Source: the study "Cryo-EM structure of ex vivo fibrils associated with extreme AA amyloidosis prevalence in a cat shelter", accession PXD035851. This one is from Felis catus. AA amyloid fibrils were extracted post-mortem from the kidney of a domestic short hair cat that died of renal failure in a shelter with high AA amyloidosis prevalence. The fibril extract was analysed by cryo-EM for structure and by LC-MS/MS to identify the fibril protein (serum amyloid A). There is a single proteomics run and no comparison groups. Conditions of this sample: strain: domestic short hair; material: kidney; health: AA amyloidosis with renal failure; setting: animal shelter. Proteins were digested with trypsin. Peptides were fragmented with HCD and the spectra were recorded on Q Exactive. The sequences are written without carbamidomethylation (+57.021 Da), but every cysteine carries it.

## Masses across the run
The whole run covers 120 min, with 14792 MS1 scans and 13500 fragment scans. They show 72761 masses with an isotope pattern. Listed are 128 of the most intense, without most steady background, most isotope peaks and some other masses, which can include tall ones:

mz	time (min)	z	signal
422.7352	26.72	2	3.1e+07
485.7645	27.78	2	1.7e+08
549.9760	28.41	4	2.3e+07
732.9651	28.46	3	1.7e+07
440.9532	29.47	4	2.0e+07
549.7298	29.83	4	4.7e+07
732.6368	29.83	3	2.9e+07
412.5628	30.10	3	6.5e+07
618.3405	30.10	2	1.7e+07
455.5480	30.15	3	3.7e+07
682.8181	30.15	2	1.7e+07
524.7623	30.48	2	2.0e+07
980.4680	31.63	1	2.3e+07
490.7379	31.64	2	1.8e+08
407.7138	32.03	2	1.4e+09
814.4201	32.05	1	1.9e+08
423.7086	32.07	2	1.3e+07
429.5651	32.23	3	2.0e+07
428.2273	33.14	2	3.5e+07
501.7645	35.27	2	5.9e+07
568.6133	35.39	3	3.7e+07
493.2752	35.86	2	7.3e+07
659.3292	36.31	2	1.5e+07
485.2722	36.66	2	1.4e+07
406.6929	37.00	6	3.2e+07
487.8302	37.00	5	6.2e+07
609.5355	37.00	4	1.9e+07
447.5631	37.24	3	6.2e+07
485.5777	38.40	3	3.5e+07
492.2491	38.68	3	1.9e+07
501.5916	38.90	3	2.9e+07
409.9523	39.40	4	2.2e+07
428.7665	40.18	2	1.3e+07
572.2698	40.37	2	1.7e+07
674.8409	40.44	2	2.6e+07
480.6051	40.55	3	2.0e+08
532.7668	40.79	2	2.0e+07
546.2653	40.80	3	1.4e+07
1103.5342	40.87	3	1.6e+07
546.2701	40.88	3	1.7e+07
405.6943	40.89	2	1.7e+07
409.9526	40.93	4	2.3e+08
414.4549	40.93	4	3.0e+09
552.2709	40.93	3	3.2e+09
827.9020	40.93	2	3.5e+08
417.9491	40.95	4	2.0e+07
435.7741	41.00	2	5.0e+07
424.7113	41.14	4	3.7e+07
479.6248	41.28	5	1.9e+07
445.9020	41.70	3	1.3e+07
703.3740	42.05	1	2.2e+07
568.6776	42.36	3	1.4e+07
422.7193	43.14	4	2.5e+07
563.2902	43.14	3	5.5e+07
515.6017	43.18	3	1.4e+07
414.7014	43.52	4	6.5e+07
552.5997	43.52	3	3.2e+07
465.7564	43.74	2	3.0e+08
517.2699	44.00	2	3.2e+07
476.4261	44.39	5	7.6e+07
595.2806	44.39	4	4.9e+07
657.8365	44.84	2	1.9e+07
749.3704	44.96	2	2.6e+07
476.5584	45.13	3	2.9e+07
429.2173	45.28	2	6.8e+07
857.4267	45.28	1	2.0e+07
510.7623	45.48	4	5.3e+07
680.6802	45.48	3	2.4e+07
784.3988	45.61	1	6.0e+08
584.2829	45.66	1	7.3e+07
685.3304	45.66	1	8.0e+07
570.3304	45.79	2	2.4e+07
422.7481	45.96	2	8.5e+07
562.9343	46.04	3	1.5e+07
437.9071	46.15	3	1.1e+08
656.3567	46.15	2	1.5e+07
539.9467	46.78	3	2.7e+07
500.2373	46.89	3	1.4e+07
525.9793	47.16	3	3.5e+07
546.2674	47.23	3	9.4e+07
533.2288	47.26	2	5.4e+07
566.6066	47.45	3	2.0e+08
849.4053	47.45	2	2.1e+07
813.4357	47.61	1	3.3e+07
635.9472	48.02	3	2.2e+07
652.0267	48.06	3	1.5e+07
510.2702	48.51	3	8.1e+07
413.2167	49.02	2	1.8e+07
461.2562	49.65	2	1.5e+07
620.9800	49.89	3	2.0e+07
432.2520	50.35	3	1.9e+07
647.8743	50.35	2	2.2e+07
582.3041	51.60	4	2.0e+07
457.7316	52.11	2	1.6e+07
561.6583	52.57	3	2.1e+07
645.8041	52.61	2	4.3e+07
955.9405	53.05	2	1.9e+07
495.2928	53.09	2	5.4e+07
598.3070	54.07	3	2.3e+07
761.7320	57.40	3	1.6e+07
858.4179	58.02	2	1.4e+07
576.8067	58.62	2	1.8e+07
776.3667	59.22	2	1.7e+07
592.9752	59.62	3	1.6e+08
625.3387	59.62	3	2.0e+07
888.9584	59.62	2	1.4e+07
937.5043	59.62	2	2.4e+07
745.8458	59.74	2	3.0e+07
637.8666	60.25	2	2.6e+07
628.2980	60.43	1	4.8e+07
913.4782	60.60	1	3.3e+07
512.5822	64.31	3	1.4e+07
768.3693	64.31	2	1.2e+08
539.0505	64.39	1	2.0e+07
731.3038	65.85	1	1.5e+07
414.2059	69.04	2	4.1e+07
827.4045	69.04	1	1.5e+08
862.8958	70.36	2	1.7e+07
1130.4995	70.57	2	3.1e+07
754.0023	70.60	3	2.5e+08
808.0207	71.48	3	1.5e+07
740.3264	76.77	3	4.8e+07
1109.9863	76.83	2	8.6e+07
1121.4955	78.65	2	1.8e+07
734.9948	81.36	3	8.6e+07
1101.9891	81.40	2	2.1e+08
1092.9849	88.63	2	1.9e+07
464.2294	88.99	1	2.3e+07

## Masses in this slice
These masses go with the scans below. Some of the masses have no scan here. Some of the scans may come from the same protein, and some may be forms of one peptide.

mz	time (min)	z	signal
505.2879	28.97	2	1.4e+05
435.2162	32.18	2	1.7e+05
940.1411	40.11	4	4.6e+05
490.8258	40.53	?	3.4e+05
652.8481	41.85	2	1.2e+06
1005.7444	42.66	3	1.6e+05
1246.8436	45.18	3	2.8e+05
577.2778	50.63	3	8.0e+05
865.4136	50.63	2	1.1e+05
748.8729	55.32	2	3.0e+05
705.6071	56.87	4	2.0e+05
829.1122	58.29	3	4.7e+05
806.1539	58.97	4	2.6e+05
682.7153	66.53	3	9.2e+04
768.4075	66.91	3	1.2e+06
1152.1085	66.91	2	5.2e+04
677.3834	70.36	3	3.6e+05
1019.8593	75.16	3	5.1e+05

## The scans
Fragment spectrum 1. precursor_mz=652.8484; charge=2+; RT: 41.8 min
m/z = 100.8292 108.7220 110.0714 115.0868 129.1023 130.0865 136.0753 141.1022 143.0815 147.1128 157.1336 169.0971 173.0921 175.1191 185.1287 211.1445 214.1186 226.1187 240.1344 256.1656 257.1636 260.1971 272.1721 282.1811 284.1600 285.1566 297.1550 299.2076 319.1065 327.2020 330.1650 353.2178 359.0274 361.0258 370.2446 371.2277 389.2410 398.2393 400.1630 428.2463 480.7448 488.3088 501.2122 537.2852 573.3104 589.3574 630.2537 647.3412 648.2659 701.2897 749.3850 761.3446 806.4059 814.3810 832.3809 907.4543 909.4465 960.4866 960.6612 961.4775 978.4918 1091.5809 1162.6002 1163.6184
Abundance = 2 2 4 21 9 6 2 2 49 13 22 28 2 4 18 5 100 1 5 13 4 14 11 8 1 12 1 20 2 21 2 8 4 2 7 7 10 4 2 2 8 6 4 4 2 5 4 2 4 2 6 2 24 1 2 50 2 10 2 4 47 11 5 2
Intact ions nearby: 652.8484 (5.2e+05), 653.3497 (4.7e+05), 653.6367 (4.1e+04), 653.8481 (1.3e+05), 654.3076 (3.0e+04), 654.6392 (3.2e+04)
Interpretation: AAALATGCTVEIK
ID confidence: confident, 99%
Ion assignments:
115.0868	a2
129.1023	y1-H2O
130.0865	y1-NH3
143.0815	b2
147.1128	y1
157.1336	internal-AL-CO
173.0921	internal-AT
185.1287	internal-AL
214.1186	b3
256.1656	internal-AAL
260.1971	y2
299.2076	a4
319.1065	internal-TGC
327.2020	b4
330.1650	internal-TVE
370.2446	a5
371.2277	y3-H2O
389.2410	y3
398.2393	b5
480.7448	y9-H2O^2
488.3088	y4
537.2852	y10-H2O^2
589.3574	y5
749.3850	y6
806.4059	y7
907.4543	y8
960.4866	y9-H2O
978.4918	y9
1091.5809	y10

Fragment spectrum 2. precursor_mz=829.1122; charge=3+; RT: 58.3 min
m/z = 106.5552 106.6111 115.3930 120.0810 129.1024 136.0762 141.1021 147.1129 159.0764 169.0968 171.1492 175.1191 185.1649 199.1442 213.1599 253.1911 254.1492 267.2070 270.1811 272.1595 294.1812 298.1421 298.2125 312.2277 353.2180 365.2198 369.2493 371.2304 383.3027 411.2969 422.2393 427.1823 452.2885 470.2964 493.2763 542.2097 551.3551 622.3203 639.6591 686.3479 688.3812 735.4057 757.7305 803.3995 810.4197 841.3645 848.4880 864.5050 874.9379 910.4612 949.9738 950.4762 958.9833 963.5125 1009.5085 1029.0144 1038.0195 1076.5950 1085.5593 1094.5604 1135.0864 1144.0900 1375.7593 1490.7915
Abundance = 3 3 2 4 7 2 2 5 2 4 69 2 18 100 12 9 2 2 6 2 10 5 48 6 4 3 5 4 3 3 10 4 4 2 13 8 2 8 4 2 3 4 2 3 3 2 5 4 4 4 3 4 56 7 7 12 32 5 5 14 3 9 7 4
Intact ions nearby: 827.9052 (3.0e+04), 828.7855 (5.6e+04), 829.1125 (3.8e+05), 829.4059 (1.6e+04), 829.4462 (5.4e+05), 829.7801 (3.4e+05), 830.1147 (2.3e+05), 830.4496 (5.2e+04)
Interpretation: VVVLGTPAEEDGGGKIDLIEAGAFK
ID confidence: confident, 99%
Ion assignments:
120.0810	immonium F
129.1024	y1-H2O
141.1021	internal-PA-CO
147.1129	y1
159.0764	internal-GT
169.0968	internal-PA
171.1492	a2
185.1649	internal-VL-CO
199.1442	b2
213.1599	internal-VL
254.1492	internal-LGT-H2O
270.1811	internal-VLG
272.1595	internal-LGT
294.1812	y2
298.1421	internal-PAE
298.2125	b3
312.2277	internal-VVL
365.2198	y3
369.2493	internal-VVLG
371.2304	internal-VLGT
383.3027	a4
411.2969	b4
422.2393	y4
427.1823	internal-PAEE
470.2964	internal-KIDL
493.2763	y5
542.2097	internal-PAEED
551.3551	b6-H2O
622.3203	y6
688.3812	y14^2
735.4057	y7
810.4197	y16^2
848.4880	y8
874.9379	y17^2
910.4612	y18^2
949.9738	y19-H2O^2
950.4762	y19-NH3^2
958.9833	y19^2
963.5125	y9
1009.5085	y20^2
1029.0144	y21-H2O^2
1038.0195	y21^2
1076.5950	y10
1085.5593	y22-H2O^2
1094.5604	y22^2
1135.0864	y23-H2O^2
1144.0900	y23^2
1375.7593	y14
1490.7915	y15

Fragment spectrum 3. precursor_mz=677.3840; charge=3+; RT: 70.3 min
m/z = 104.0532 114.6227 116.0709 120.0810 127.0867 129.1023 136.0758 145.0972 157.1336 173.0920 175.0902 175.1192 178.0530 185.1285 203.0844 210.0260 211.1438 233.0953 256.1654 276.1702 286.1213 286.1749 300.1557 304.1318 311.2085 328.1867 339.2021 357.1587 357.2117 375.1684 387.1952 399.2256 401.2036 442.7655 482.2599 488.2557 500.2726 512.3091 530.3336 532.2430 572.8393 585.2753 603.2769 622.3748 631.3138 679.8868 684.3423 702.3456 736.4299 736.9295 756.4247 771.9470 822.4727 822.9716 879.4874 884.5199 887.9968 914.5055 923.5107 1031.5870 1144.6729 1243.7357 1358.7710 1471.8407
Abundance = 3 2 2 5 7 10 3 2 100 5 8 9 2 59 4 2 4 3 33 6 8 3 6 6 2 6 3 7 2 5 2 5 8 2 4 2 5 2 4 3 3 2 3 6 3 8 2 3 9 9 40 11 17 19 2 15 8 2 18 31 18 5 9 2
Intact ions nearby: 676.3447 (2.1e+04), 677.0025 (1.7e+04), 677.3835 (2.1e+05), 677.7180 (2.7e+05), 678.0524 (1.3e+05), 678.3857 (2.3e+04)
Interpretation: ALAMTALDVIFKPELLER
ID confidence: confident, 99%
Ion assignments:
104.0532	immonium M
120.0810	immonium F
145.0972	internal-TA-CO
157.1336	a2
173.0920	internal-TA
175.0902	internal-AM-CO
175.1192	y1
185.1285	b2
203.0844	internal-AM
233.0953	internal-MT
256.1654	b3
276.1702	internal-FK
286.1213	internal-AMT-H2O
286.1749	internal-TAL
300.1557	internal-ALD
304.1318	internal-AMT
328.1867	internal-LDV
375.1684	internal-AMTA
399.2256	internal-ALDV
401.2036	internal-TALD
442.7655	y7^2
488.2557	b5
530.3336	y4
572.8393	y9^2
622.3748	y10^2
679.8868	y11^2
736.4299	y12^2
736.9295	y12^2 M+1
756.4247	y6
771.9470	y13^2
822.4727	y14^2
822.9716	y14^2 M+1
879.4874	y15-NH3^2
884.5199	y7
887.9968	y15^2
914.5055	y16-H2O^2
923.5107	y16^2
1031.5870	y8
1144.6729	y9
1243.7357	y10
1358.7710	y11
1471.8407	y12

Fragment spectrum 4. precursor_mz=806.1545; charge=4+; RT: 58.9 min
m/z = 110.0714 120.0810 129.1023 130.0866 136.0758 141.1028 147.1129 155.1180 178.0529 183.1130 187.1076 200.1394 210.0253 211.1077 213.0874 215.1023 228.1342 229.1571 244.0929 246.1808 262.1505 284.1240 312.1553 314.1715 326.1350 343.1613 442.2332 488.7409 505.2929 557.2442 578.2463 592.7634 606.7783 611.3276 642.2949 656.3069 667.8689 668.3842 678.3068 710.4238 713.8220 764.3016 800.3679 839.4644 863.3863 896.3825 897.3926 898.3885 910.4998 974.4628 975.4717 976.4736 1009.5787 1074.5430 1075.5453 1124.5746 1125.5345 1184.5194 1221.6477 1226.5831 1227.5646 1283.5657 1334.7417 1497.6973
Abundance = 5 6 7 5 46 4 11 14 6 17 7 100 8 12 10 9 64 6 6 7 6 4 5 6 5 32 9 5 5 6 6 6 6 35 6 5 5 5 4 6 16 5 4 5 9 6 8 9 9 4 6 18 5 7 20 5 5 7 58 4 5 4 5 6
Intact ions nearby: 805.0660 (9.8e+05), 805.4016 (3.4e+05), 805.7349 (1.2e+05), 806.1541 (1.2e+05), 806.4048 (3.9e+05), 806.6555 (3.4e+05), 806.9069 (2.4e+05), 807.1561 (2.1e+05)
Interpretation: NLDVVFMAHPSQENAAYLPDVAEHDVIVK
ID confidence: probable, 90%
Ion assignments:
110.0714	immonium H
120.0810	immonium F
129.1023	y1-H2O
130.0866	y1-NH3
136.0758	immonium Y
147.1129	y1
187.1076	internal-DV-CO
200.1394	a2
211.1077	b2-NH3
213.0874	internal-PD
215.1023	internal-DV
228.1342	b2
229.1571	y2-NH3
244.0929	internal-EN
246.1808	y2
312.1553	internal-PDV
314.1715	internal-DVV
326.1350	b3-NH3
343.1613	b3
442.2332	b4
505.2929	y9^2
611.3276	y11^2
667.8689	y12^2
710.4238	y6
839.4644	y7
910.4998	y8
1009.5787	y9
1074.5430	prec^3
1221.6477	y11
1334.7417	y12

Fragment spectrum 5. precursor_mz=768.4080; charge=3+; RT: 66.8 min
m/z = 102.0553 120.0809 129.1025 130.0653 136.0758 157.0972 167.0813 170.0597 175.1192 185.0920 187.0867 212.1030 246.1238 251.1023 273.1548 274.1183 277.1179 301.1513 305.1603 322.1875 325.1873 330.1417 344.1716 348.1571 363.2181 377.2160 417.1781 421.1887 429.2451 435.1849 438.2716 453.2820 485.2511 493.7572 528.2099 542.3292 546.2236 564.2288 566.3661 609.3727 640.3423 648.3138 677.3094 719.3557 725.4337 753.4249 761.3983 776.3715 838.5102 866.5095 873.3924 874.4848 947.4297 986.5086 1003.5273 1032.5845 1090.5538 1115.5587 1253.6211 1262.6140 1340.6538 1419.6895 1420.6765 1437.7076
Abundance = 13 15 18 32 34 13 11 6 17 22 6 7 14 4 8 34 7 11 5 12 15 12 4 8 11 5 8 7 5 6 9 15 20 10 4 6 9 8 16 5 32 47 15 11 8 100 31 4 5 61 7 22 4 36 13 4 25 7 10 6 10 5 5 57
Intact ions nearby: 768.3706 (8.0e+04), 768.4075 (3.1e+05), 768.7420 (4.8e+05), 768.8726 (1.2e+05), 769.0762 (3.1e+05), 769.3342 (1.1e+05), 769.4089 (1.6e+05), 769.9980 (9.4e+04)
Interpretation: SGGVKPNIIPSYSELIYYFR
ID confidence: confident, 99%
Ion assignments:
102.0553	immonium E
120.0809	immonium F
129.1025	internal-GV-CO
136.0758	immonium Y
157.0972	internal-GV
167.0813	internal-PS-H2O
175.1192	y1
185.0920	internal-PS
212.1030	internal-PN
251.1023	internal-SY
273.1548	a4
301.1513	b4
305.1603	y2-NH3
322.1875	y2
325.1873	internal-PNI
348.1571	internal-PSY
377.2160	b8^2
429.2451	b5
435.1849	internal-PSYS
438.2716	internal-PNII
453.2820	internal-KPNI
485.2511	y3
493.7572	y7-NH3^2
564.2288	internal-PSYSE
640.3423	b7
648.3138	y4
719.3557	y11^2
725.4337	a8
753.4249	b8
761.3983	y5
838.5102	a9
866.5095	b9
874.4848	y6
1003.5273	y7
1032.5845	b11-H2O
1090.5538	y8
1253.6211	y9
1340.6538	y10
1419.6895	y11-H2O
1420.6765	y11-NH3
1437.7076	y11

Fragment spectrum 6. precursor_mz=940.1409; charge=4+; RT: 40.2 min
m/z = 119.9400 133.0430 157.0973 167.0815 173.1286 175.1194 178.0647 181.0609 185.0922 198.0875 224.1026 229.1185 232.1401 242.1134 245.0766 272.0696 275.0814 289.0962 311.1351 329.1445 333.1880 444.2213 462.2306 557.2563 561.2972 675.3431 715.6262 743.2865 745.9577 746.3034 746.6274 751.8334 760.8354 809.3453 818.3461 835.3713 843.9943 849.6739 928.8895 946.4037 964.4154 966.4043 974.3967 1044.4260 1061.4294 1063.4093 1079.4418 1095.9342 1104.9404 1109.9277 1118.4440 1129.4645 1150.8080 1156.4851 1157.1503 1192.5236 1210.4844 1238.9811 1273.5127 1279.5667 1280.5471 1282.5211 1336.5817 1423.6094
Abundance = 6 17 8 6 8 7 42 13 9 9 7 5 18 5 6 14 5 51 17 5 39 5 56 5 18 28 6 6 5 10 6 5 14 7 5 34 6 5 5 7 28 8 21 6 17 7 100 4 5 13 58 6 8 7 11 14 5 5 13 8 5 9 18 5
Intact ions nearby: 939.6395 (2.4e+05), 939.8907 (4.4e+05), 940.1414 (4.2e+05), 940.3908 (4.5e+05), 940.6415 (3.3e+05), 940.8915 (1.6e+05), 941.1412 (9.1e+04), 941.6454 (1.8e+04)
Interpretation: CQPGYHSLTEAGCRPCSCNPSGSIDECNVETGR picked at isotope +2
ID confidence: confident, 99%
Ion assignments:
133.0430	a1
157.0973	internal-PS-CO
167.0815	internal-PS-H2O
175.1194	y1
185.0922	internal-PS
224.1026	internal-PSG-H2O
229.1185	internal-ID
232.1401	y2
242.1134	internal-PSG
245.0766	internal-DE
272.0696	b2-NH3
275.0814	internal-CN
289.0962	b2
329.1445	internal-PSGS
333.1880	y3
444.2213	y4-H2O
462.2306	y4
557.2563	internal-PSGSID
561.2972	y5
675.3431	y6
743.2865	b6
745.9577	b19^3
751.8334	y14-H2O^2
760.8354	y14^2
809.3453	b14^2
818.3461	y7-NH3
835.3713	y7
928.8895	b16-H2O^2
946.4037	y8-H2O
964.4154	y8
974.3967	b26^3
1061.4294	b18^2
1079.4418	y9
1109.9277	b19-NH3^2
1118.4440	b19^2
1156.4851	y31^3
1192.5236	y10
1210.4844	b21^2
1273.5127	b23-H2O^2
1279.5667	y11
1282.5211	b23^2
1336.5817	y12
1423.6094	y13

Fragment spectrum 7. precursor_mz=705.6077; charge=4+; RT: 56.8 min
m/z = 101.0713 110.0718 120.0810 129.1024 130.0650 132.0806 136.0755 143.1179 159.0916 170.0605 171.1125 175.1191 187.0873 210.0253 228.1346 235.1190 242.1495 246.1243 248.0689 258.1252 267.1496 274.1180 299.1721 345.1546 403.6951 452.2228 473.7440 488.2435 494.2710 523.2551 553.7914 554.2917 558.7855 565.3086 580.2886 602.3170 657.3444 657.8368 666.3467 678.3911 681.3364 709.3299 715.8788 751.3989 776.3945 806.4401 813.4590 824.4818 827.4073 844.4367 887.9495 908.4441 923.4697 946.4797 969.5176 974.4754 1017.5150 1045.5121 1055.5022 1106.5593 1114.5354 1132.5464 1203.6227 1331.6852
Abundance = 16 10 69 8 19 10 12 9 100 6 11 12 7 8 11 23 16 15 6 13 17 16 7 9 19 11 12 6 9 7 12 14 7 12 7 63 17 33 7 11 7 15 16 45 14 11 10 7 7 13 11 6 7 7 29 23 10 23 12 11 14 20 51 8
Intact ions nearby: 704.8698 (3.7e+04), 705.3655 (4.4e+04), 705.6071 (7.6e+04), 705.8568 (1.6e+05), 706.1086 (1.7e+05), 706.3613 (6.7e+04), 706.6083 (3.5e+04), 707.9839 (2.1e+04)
Interpretation: FFEREPPAASWAVQPHYQLATAFR
ID confidence: confident, 99%
Ion assignments:
101.0713	immonium Q
110.0718	immonium H
120.0810	immonium F
136.0755	immonium Y
143.1179	internal-AV-CO
159.0916	immonium W
171.1125	internal-AV
175.1191	y1
228.1346	internal-VQ
235.1190	internal-PH
242.1495	internal-QL
246.1243	internal-SW-CO
258.1252	internal-WA
267.1496	a2
274.1180	internal-SW
299.1721	internal-AVQ
345.1546	internal-ASW
403.6951	b6^2
452.2228	b7^2
494.2710	y4
523.2551	b9^2
553.7914	y9^2
554.2917	y9^2 M+1
565.3086	y5
580.2886	b4
602.3170	y10^2
657.3444	y11-H2O^2
657.8368	y11-NH3^2
666.3467	y11^2
678.3911	y6
681.3364	a5
709.3299	b5
715.8788	y12^2
751.3989	y13^2
806.4401	y7
844.4367	y14^2
887.9495	y15^2
923.4697	y16^2
946.4797	a8
969.5176	y8
974.4754	b8
1017.5150	a9
1045.5121	b9
1106.5593	y9
1114.5354	b10-H2O
1132.5464	b10
1203.6227	y10
1331.6852	y11

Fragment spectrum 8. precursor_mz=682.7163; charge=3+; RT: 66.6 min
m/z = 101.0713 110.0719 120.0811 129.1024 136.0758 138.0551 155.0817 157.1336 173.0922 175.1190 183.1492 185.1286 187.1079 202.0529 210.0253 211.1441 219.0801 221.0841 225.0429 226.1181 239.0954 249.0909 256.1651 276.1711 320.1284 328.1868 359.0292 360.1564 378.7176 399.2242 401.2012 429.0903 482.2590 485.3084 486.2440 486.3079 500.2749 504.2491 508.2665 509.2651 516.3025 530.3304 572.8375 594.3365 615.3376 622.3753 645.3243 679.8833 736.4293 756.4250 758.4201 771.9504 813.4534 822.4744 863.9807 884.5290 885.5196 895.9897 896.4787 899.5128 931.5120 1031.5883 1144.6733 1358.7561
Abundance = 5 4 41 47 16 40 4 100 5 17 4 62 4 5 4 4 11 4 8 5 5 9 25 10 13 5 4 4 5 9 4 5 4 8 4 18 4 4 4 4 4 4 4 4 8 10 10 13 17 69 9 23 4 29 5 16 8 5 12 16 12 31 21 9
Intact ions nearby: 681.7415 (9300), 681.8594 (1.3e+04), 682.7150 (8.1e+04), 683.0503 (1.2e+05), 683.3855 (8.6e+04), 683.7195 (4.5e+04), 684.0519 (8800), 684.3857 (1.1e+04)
Compared with scan 3, the neutral mass is about 16.00 Da heavier. The peaks in common include scan 3's y9, y9^2, y10^2, y11, y11^2, y12^2, y13^2 and y14^2. Shifted by that mass, divided by the ion's charge: scan 3's b5 to 504.2491, y15^2 to 895.9897, y16^2 to 931.5120.
Interpretation: ALAM(ox)TALDVIFKPELLER
ID confidence: confident, 99%
Ion assignments:
120.0811	immonium F
155.0817	internal-TA-H2O
157.1336	a2
173.0922	internal-TA
175.1190	y1
185.1286	b2
219.0801	internal-AM(ox)
249.0909	internal-M(ox)T
256.1651	b3
276.1711	internal-FK
320.1284	internal-AM(ox)T
328.1868	internal-LDV
378.7176	y6^2
399.2242	internal-ALDV
401.2012	internal-TALD
486.2440	b5-H2O
486.3079	internal-IFKP
504.2491	b5
516.3025	y8^2
530.3304	y4
572.8375	y9^2
622.3753	y10^2
679.8833	y11^2
736.4293	y12^2
756.4250	y6
771.9504	y13^2
822.4744	y14^2
884.5290	y7
895.9897	y15^2
899.5128	y16-CH4SO^2
931.5120	y16^2
1031.5883	y8
1144.6733	y9
1358.7561	y11

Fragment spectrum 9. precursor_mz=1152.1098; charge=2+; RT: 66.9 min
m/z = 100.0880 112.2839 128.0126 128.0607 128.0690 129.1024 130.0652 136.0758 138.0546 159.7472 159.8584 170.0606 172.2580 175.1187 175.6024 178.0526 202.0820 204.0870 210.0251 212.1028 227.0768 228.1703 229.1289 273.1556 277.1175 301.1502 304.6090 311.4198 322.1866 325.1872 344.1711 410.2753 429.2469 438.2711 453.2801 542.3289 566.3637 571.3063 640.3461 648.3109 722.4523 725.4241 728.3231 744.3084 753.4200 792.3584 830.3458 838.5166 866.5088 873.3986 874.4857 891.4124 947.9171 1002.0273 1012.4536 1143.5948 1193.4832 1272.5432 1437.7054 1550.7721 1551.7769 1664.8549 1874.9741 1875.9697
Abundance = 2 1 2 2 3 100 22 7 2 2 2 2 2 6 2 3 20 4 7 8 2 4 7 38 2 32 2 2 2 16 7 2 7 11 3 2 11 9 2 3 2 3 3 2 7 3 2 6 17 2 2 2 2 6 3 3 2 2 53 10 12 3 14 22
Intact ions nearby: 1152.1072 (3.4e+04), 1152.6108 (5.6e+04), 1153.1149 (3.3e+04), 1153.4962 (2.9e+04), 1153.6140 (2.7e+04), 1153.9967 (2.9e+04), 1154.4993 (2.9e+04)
The same neutral mass as scan 5, in a different charge state and at about the same time. The peaks in common include that scan's b7, b8, b9, y1, y2, y4, y6 and y11.
Interpretation: SGGVKPNIIPSYSELIYYFR
ID confidence: confident, 99%
Ion assignments:
136.0758	immonium Y
175.1187	y1
202.0820	b3
273.1556	a4
301.1502	b4
322.1866	y2
325.1872	internal-PNI
429.2469	b5
438.2711	internal-PNII
453.2801	internal-KPNI
640.3461	b7
648.3109	y4
753.4200	b8
838.5166	a9
866.5088	b9
874.4857	y6
1002.0273	y16^2
1143.5948	prec-NH3^2
1437.7054	y11
1550.7721	y12
1551.7769	y12 M+1
1874.9741	y15
1875.9697	y15 M+1

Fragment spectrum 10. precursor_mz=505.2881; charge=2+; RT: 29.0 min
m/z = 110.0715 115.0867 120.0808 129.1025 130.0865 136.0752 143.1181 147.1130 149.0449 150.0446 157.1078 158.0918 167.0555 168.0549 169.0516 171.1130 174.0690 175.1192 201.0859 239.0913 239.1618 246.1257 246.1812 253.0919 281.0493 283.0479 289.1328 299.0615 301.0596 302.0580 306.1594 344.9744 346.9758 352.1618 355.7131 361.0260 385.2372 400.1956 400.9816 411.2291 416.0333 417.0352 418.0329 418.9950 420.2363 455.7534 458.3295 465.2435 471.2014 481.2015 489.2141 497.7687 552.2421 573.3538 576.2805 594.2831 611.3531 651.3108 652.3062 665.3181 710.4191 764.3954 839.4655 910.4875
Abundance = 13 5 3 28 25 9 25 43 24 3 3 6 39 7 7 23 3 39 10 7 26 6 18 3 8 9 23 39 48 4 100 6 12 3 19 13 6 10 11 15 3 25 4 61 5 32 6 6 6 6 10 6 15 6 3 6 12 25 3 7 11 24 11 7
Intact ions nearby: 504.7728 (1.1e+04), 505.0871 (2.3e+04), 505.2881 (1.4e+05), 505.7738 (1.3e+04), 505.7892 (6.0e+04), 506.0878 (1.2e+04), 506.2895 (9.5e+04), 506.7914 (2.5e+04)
Relative to scan 4, this peptide measures about 2212.03 Da lighter. The peaks in common include scan 4's y1, y2, y6 and y7.
Interpretation: VAEHDVIVK
ID confidence: confident, 99%
Ion assignments:
110.0715	immonium H
129.1025	y1-H2O
130.0865	y1-NH3
143.1181	a2
147.1130	y1
171.1130	b2
246.1812	y2
352.1618	internal-HDV
355.7131	y6^2
411.2291	y7-H2O^2
420.2363	y7^2
455.7534	y8^2
458.3295	y4
465.2435	internal-HDVI
481.2015	internal-EHDV
552.2421	b5
651.3108	b6
710.4191	y6
764.3954	b7
839.4655	y7

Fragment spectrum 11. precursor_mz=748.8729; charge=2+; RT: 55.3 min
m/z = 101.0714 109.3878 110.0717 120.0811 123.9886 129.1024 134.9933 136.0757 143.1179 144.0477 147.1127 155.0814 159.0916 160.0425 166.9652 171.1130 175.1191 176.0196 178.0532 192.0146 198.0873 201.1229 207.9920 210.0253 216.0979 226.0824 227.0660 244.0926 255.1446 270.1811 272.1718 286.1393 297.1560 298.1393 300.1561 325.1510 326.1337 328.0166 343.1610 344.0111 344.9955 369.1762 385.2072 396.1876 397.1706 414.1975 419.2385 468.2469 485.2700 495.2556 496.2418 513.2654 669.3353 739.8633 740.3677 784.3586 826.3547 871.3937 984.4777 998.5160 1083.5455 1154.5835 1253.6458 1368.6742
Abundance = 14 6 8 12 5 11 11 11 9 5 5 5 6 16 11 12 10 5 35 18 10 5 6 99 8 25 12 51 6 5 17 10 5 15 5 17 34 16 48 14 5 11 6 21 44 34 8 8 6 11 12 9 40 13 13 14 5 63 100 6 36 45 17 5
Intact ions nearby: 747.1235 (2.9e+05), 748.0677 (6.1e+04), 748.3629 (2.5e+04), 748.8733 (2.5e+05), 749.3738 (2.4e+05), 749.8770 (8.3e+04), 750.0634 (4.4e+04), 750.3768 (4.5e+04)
Interpretation: QDVAVISDSYFPR
ID confidence: confident, 99%
Ion assignments:
101.0714	a1
120.0811	immonium F
136.0757	immonium Y
143.1179	internal-VA-CO
171.1130	internal-VA
175.1191	y1
201.1229	internal-IS
216.0979	a2
226.0824	b2-H2O
227.0660	b2-NH3
244.0926	b2
255.1446	y2-NH3
270.1811	internal-VAV
272.1718	y2
286.1393	internal-DVA
325.1510	b3-H2O
326.1337	b3-NH3
343.1610	b3
385.2072	internal-DVAV
396.1876	b4-H2O
397.1706	b4-NH3
414.1975	b4
419.2385	y3
485.2700	a5
495.2556	b5-H2O
496.2418	b5-NH3
513.2654	b5
669.3353	y5
739.8633	prec-H2O^2
740.3677	prec-H2O^2 M+1
784.3586	y6
871.3937	y7
984.4777	y8
1083.5455	y9
1154.5835	y10
1253.6458	y11
1368.6742	y12

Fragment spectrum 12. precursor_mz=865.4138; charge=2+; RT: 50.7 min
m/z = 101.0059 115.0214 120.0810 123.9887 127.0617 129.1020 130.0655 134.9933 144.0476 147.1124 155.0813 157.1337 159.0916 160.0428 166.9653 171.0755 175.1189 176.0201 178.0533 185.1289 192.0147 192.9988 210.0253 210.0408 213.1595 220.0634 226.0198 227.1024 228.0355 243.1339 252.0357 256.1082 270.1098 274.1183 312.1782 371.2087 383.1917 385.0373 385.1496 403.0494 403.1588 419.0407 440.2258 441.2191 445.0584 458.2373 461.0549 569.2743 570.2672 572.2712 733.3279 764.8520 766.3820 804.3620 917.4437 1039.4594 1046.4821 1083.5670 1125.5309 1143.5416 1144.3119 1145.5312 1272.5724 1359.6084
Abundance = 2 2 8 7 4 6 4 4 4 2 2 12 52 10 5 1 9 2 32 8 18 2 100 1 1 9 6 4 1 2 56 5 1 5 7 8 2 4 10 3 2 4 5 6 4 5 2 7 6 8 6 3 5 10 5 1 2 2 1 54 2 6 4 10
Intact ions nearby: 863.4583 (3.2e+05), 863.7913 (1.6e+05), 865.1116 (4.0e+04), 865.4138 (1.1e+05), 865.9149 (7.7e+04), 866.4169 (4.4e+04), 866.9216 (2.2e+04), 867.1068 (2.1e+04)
Interpretation: AIWSEPELAYEEHR
ID confidence: confident, 99%
Ion assignments:
157.1337	a2
159.0916	immonium W
175.1189	y1
185.1289	b2
312.1782	y2
371.2087	b3
385.1496	internal-WSE-H2O
403.1588	internal-WSE
440.2258	b4-H2O
441.2191	y3
458.2373	b4
569.2743	b5-H2O
570.2672	y4
572.2712	y9^2
733.3279	y5
764.8520	y12-NH3^2
804.3620	y6
917.4437	y7
1046.4821	y8
1125.5309	y9-H2O
1143.5416	y9
1272.5724	y10
1359.6084	y11

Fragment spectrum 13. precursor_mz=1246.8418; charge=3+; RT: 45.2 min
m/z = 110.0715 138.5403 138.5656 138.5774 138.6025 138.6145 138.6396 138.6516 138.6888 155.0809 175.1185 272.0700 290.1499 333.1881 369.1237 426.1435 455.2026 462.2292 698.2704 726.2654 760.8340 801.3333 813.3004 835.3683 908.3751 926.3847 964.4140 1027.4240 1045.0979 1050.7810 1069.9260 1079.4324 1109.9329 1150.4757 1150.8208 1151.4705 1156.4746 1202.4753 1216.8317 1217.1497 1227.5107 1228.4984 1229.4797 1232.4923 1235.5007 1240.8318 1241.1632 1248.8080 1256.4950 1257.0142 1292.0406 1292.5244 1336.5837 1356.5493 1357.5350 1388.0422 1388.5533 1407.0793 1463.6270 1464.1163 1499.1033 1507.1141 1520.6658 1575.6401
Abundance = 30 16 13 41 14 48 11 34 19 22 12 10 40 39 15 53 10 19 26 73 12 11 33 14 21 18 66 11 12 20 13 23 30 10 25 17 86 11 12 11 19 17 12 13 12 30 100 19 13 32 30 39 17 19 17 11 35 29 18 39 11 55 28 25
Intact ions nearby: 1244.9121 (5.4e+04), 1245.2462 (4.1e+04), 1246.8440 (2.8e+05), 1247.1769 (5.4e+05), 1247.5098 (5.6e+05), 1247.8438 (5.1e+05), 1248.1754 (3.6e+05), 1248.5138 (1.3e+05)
Interpretation: CQ(-nh3)PGYHSLTEAGCRPCSCNPSGSIDECNVETGR
ID confidence: likely, 75%
Ion assignments:
110.0715	immonium H
155.0809	internal-PG
175.1185	y1
272.0700	b2
333.1881	y3
369.1237	b3
426.1435	b4
455.2026	internal-PGYH
462.2292	y4
698.2704	a6
726.2654	b6
760.8340	y14^2
813.3004	b7
835.3683	y7
908.3751	b8-H2O
926.3847	b8
964.4140	y8
1027.4240	b9
1069.9260	y19^2
1079.4324	y9
1109.9329	b19^2
1156.4746	b10
1227.5107	b11
1240.8318	prec-H2O^3
1241.1632	prec-NH3^3
1256.4950	y22^2
1292.0406	y23^2
1336.5837	y12
1356.5493	y24^2
1388.0422	b25^2
1388.5533	b25^2 M+1
1407.0793	y25^2
1463.6270	y26^2
1464.1163	y26^2 M+1
1507.1141	y27^2
1520.6658	y14
1575.6401	y28^2

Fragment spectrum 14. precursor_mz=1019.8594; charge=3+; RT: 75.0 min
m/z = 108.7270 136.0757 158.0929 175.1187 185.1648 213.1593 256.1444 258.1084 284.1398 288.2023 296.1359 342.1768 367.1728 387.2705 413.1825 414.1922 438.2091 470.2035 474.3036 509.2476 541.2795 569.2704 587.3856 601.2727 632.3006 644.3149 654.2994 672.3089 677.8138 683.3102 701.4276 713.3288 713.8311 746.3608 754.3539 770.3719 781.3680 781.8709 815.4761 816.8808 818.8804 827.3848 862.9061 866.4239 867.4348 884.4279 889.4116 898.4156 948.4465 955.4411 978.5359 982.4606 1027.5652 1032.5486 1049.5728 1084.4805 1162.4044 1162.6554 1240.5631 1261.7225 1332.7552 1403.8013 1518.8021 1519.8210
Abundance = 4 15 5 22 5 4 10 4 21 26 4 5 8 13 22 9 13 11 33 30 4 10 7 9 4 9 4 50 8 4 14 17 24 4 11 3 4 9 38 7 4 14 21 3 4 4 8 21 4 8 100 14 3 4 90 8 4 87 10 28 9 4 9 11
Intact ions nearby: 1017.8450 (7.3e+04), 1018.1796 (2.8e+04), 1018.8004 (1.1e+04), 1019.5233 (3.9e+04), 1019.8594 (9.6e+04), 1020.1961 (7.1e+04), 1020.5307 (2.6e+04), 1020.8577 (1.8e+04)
Interpretation: ASHAAAYPWEGVNALDAAVLAYNNLSVLR picked at isotope +1
ID confidence: confident, 99%
Ion assignments:
136.0757	immonium Y
158.0929	y1-NH3
175.1187	y1
185.1648	internal-VL-CO
213.1593	internal-VL
256.1444	internal-PW-CO
258.1084	internal-DAA
284.1398	internal-PW
288.2023	y2
296.1359	b3
342.1768	internal-NNL
367.1728	b4
387.2705	y3
413.1825	internal-PWE
438.2091	b5
470.2035	internal-PWEG
474.3036	y4
509.2476	b6
569.2704	internal-PWEGV
587.3856	y5
644.3149	a7
654.2994	b7-H2O
672.3089	b7
677.8138	b13^2
683.3102	internal-PWEGVN
701.4276	y6
713.3288	b14^2
713.8311	b14^2 M+1
815.4761	y7
818.8804	b16-NH3^2
827.3848	b16^2
862.9061	b17^2
889.4116	b18-H2O^2
898.4156	b18^2
955.4411	b9
978.5359	y8
1032.5486	y9-NH3
1049.5728	y9
1084.4805	b10
1162.6554	y10
1240.5631	b12
1261.7225	y11
1332.7552	y12
1403.8013	y13

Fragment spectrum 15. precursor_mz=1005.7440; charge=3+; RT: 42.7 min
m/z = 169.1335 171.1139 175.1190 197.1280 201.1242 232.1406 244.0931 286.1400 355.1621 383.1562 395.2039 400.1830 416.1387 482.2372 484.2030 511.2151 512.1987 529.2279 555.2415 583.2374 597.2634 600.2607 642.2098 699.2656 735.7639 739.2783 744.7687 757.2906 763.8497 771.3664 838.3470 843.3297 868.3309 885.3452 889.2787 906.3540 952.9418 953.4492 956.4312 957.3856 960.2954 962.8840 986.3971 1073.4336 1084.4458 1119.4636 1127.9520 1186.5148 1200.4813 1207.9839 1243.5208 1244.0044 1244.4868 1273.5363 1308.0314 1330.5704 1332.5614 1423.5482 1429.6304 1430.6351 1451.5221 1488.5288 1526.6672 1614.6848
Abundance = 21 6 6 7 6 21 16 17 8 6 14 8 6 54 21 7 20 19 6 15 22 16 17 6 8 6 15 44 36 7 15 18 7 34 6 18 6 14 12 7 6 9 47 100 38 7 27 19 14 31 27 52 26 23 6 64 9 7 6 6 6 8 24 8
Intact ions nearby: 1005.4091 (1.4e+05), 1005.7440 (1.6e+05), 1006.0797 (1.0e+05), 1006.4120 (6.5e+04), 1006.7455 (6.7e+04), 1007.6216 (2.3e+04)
Interpretation: LGN(deam)NEACSPCHCSPVGSLSTQCDSYGR picked at isotope +1
ID confidence: probable, 85%
Ion assignments:
169.1335	internal-PV-CO
171.1139	b2
175.1190	y1
197.1280	internal-PV
201.1242	internal-SL
232.1406	y2
244.0931	internal-NE
286.1400	b3
383.1562	b4-NH3
395.2039	y3
400.1830	b4
416.1387	internal-GN(deam)NE
482.2372	y4
511.2151	b5-H2O
512.1987	b5-NH3
529.2279	b5
583.2374	b6-NH3
597.2634	y5
600.2607	b6
642.2098	internal-PCHCS
735.7639	b13-H2O^2
739.2783	y6-H2O
744.7687	b13^2
757.2906	y6
763.8497	y14^2
868.3309	y7-NH3
885.3452	y7
906.3540	b17-NH3^2
962.8840	b18-NH3^2
986.3971	y8
1073.4336	y9
1084.4458	y19^2
1119.4636	y20-NH3^2
1127.9520	y20^2
1186.5148	y10
1200.4813	b22-H2O^2
1207.9839	y21^2
1243.5208	y22^2
1273.5363	y11
1308.0314	y23^2
1330.5704	y12
1429.6304	y13
1430.6351	y13 M+1
1488.5288	b13
1526.6672	y14

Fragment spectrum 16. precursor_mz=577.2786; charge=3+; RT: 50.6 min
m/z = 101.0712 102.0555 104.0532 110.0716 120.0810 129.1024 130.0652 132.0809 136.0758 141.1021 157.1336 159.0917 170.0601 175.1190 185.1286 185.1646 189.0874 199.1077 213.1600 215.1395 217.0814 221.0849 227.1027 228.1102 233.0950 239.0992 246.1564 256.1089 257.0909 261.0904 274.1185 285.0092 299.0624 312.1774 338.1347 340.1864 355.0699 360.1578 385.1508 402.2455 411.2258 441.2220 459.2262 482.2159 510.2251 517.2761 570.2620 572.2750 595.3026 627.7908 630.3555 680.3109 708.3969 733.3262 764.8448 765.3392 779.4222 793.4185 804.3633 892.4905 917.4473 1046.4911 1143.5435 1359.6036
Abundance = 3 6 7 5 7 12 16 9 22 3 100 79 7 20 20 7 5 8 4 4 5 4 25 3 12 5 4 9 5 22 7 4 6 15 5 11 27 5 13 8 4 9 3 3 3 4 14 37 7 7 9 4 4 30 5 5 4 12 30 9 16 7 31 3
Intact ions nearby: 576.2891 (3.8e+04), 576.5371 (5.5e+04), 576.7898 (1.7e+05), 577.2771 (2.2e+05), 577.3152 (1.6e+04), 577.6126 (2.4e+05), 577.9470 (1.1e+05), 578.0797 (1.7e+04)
The same neutral mass as scan 12, at another charge and at about the same time. Recurring here: scan 12's y3, y4, y5, y6, y7, y8, y9 and y9^2.
Interpretation: AIWSEPELAYEEHR
ID confidence: confident, 99%
Ion assignments:
102.0555	immonium E
110.0716	immonium H
136.0758	immonium Y
157.1336	a2
159.0917	immonium W
175.1190	y1
185.1286	b2
189.0874	internal-SE-CO
199.1077	internal-EP-CO
217.0814	internal-SE
227.1027	internal-EP
256.1089	internal-WS-H2O
274.1185	internal-WS
312.1774	y2
340.1864	internal-PEL
411.2258	internal-PELA
441.2220	y3
459.2262	y7^2
570.2620	y4
572.2750	y9^2
627.7908	y10-H2O^2
680.3109	y11^2
733.3262	y5
764.8448	y12-NH3^2
804.3633	y6
917.4473	y7
1046.4911	y8
1143.5435	y9
Probably mixed in: MEVYLDGGIR [z=2] - b2 261.0904, b3 360.1578, y4 402.2455, y5 517.2761, y6 630.3555, y7 793.4185, y8 892.4905

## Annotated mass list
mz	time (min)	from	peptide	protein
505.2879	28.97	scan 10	VAEHDVIVK	PM20D2
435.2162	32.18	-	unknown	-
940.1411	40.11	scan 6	CQPGYHSLTEAGCRPCSCNPSGSIDECNVETGR picked at isotope +2	LAMC1
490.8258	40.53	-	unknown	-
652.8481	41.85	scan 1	AAALATGCTVEIK	PM20D2
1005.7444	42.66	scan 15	LGN(deam)NEACSPCHCSPVGSLSTQCDSYGR picked at isotope +1	LAMC1
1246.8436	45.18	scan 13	CQ(-nh3)PGYHSLTEAGCRPCSCNPSGSIDECNVETGR (uncertain)	LAMC1, if the peptide is right
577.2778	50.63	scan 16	AIWSEPELAYEEHR	PM20D2
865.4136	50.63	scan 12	AIWSEPELAYEEHR	PM20D2
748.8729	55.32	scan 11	QDVAVISDSYFPR	LAMC1
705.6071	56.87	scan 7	FFEREPPAASWAVQPHYQLATAFR	PM20D2
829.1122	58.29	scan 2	VVVLGTPAEEDGGGKIDLIEAGAFK	PM20D2
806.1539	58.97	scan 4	NLDVVFMAHPSQENAAYLPDVAEHDVIVK	PM20D2
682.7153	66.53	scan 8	ALAM(ox)TALDVIFKPELLER	PM20D2
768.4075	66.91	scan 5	SGGVKPNIIPSYSELIYYFR	PM20D2
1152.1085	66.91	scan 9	SGGVKPNIIPSYSELIYYFR	PM20D2
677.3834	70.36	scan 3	ALAMTALDVIFKPELLER	PM20D2
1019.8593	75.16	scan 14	ASHAAAYPWEGVNALDAAVLAYNNLSVLR picked at isotope +1	PM20D2

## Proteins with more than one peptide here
- Scans 1, 2, 3, 4, 5, 7, 8, 9, 10, 12, 14 and 16: 9 peptides of Xaa-Arg dipeptidase (PM20D2, A0ABI7XM68). These scans cover residues 44-57, 65-88, 153-206, 211-239, 254-273, 293-305 and 397-414 of its 433 residues.
- Scans 6, 11 and 15: 3 peptides of Laminin subunit gamma 1 (LAMC1, A0ABI7WEM7). These scans cover residues 334-360, 375-407 and 490-502 of its 1554 residues. Scan 13 may belong here too.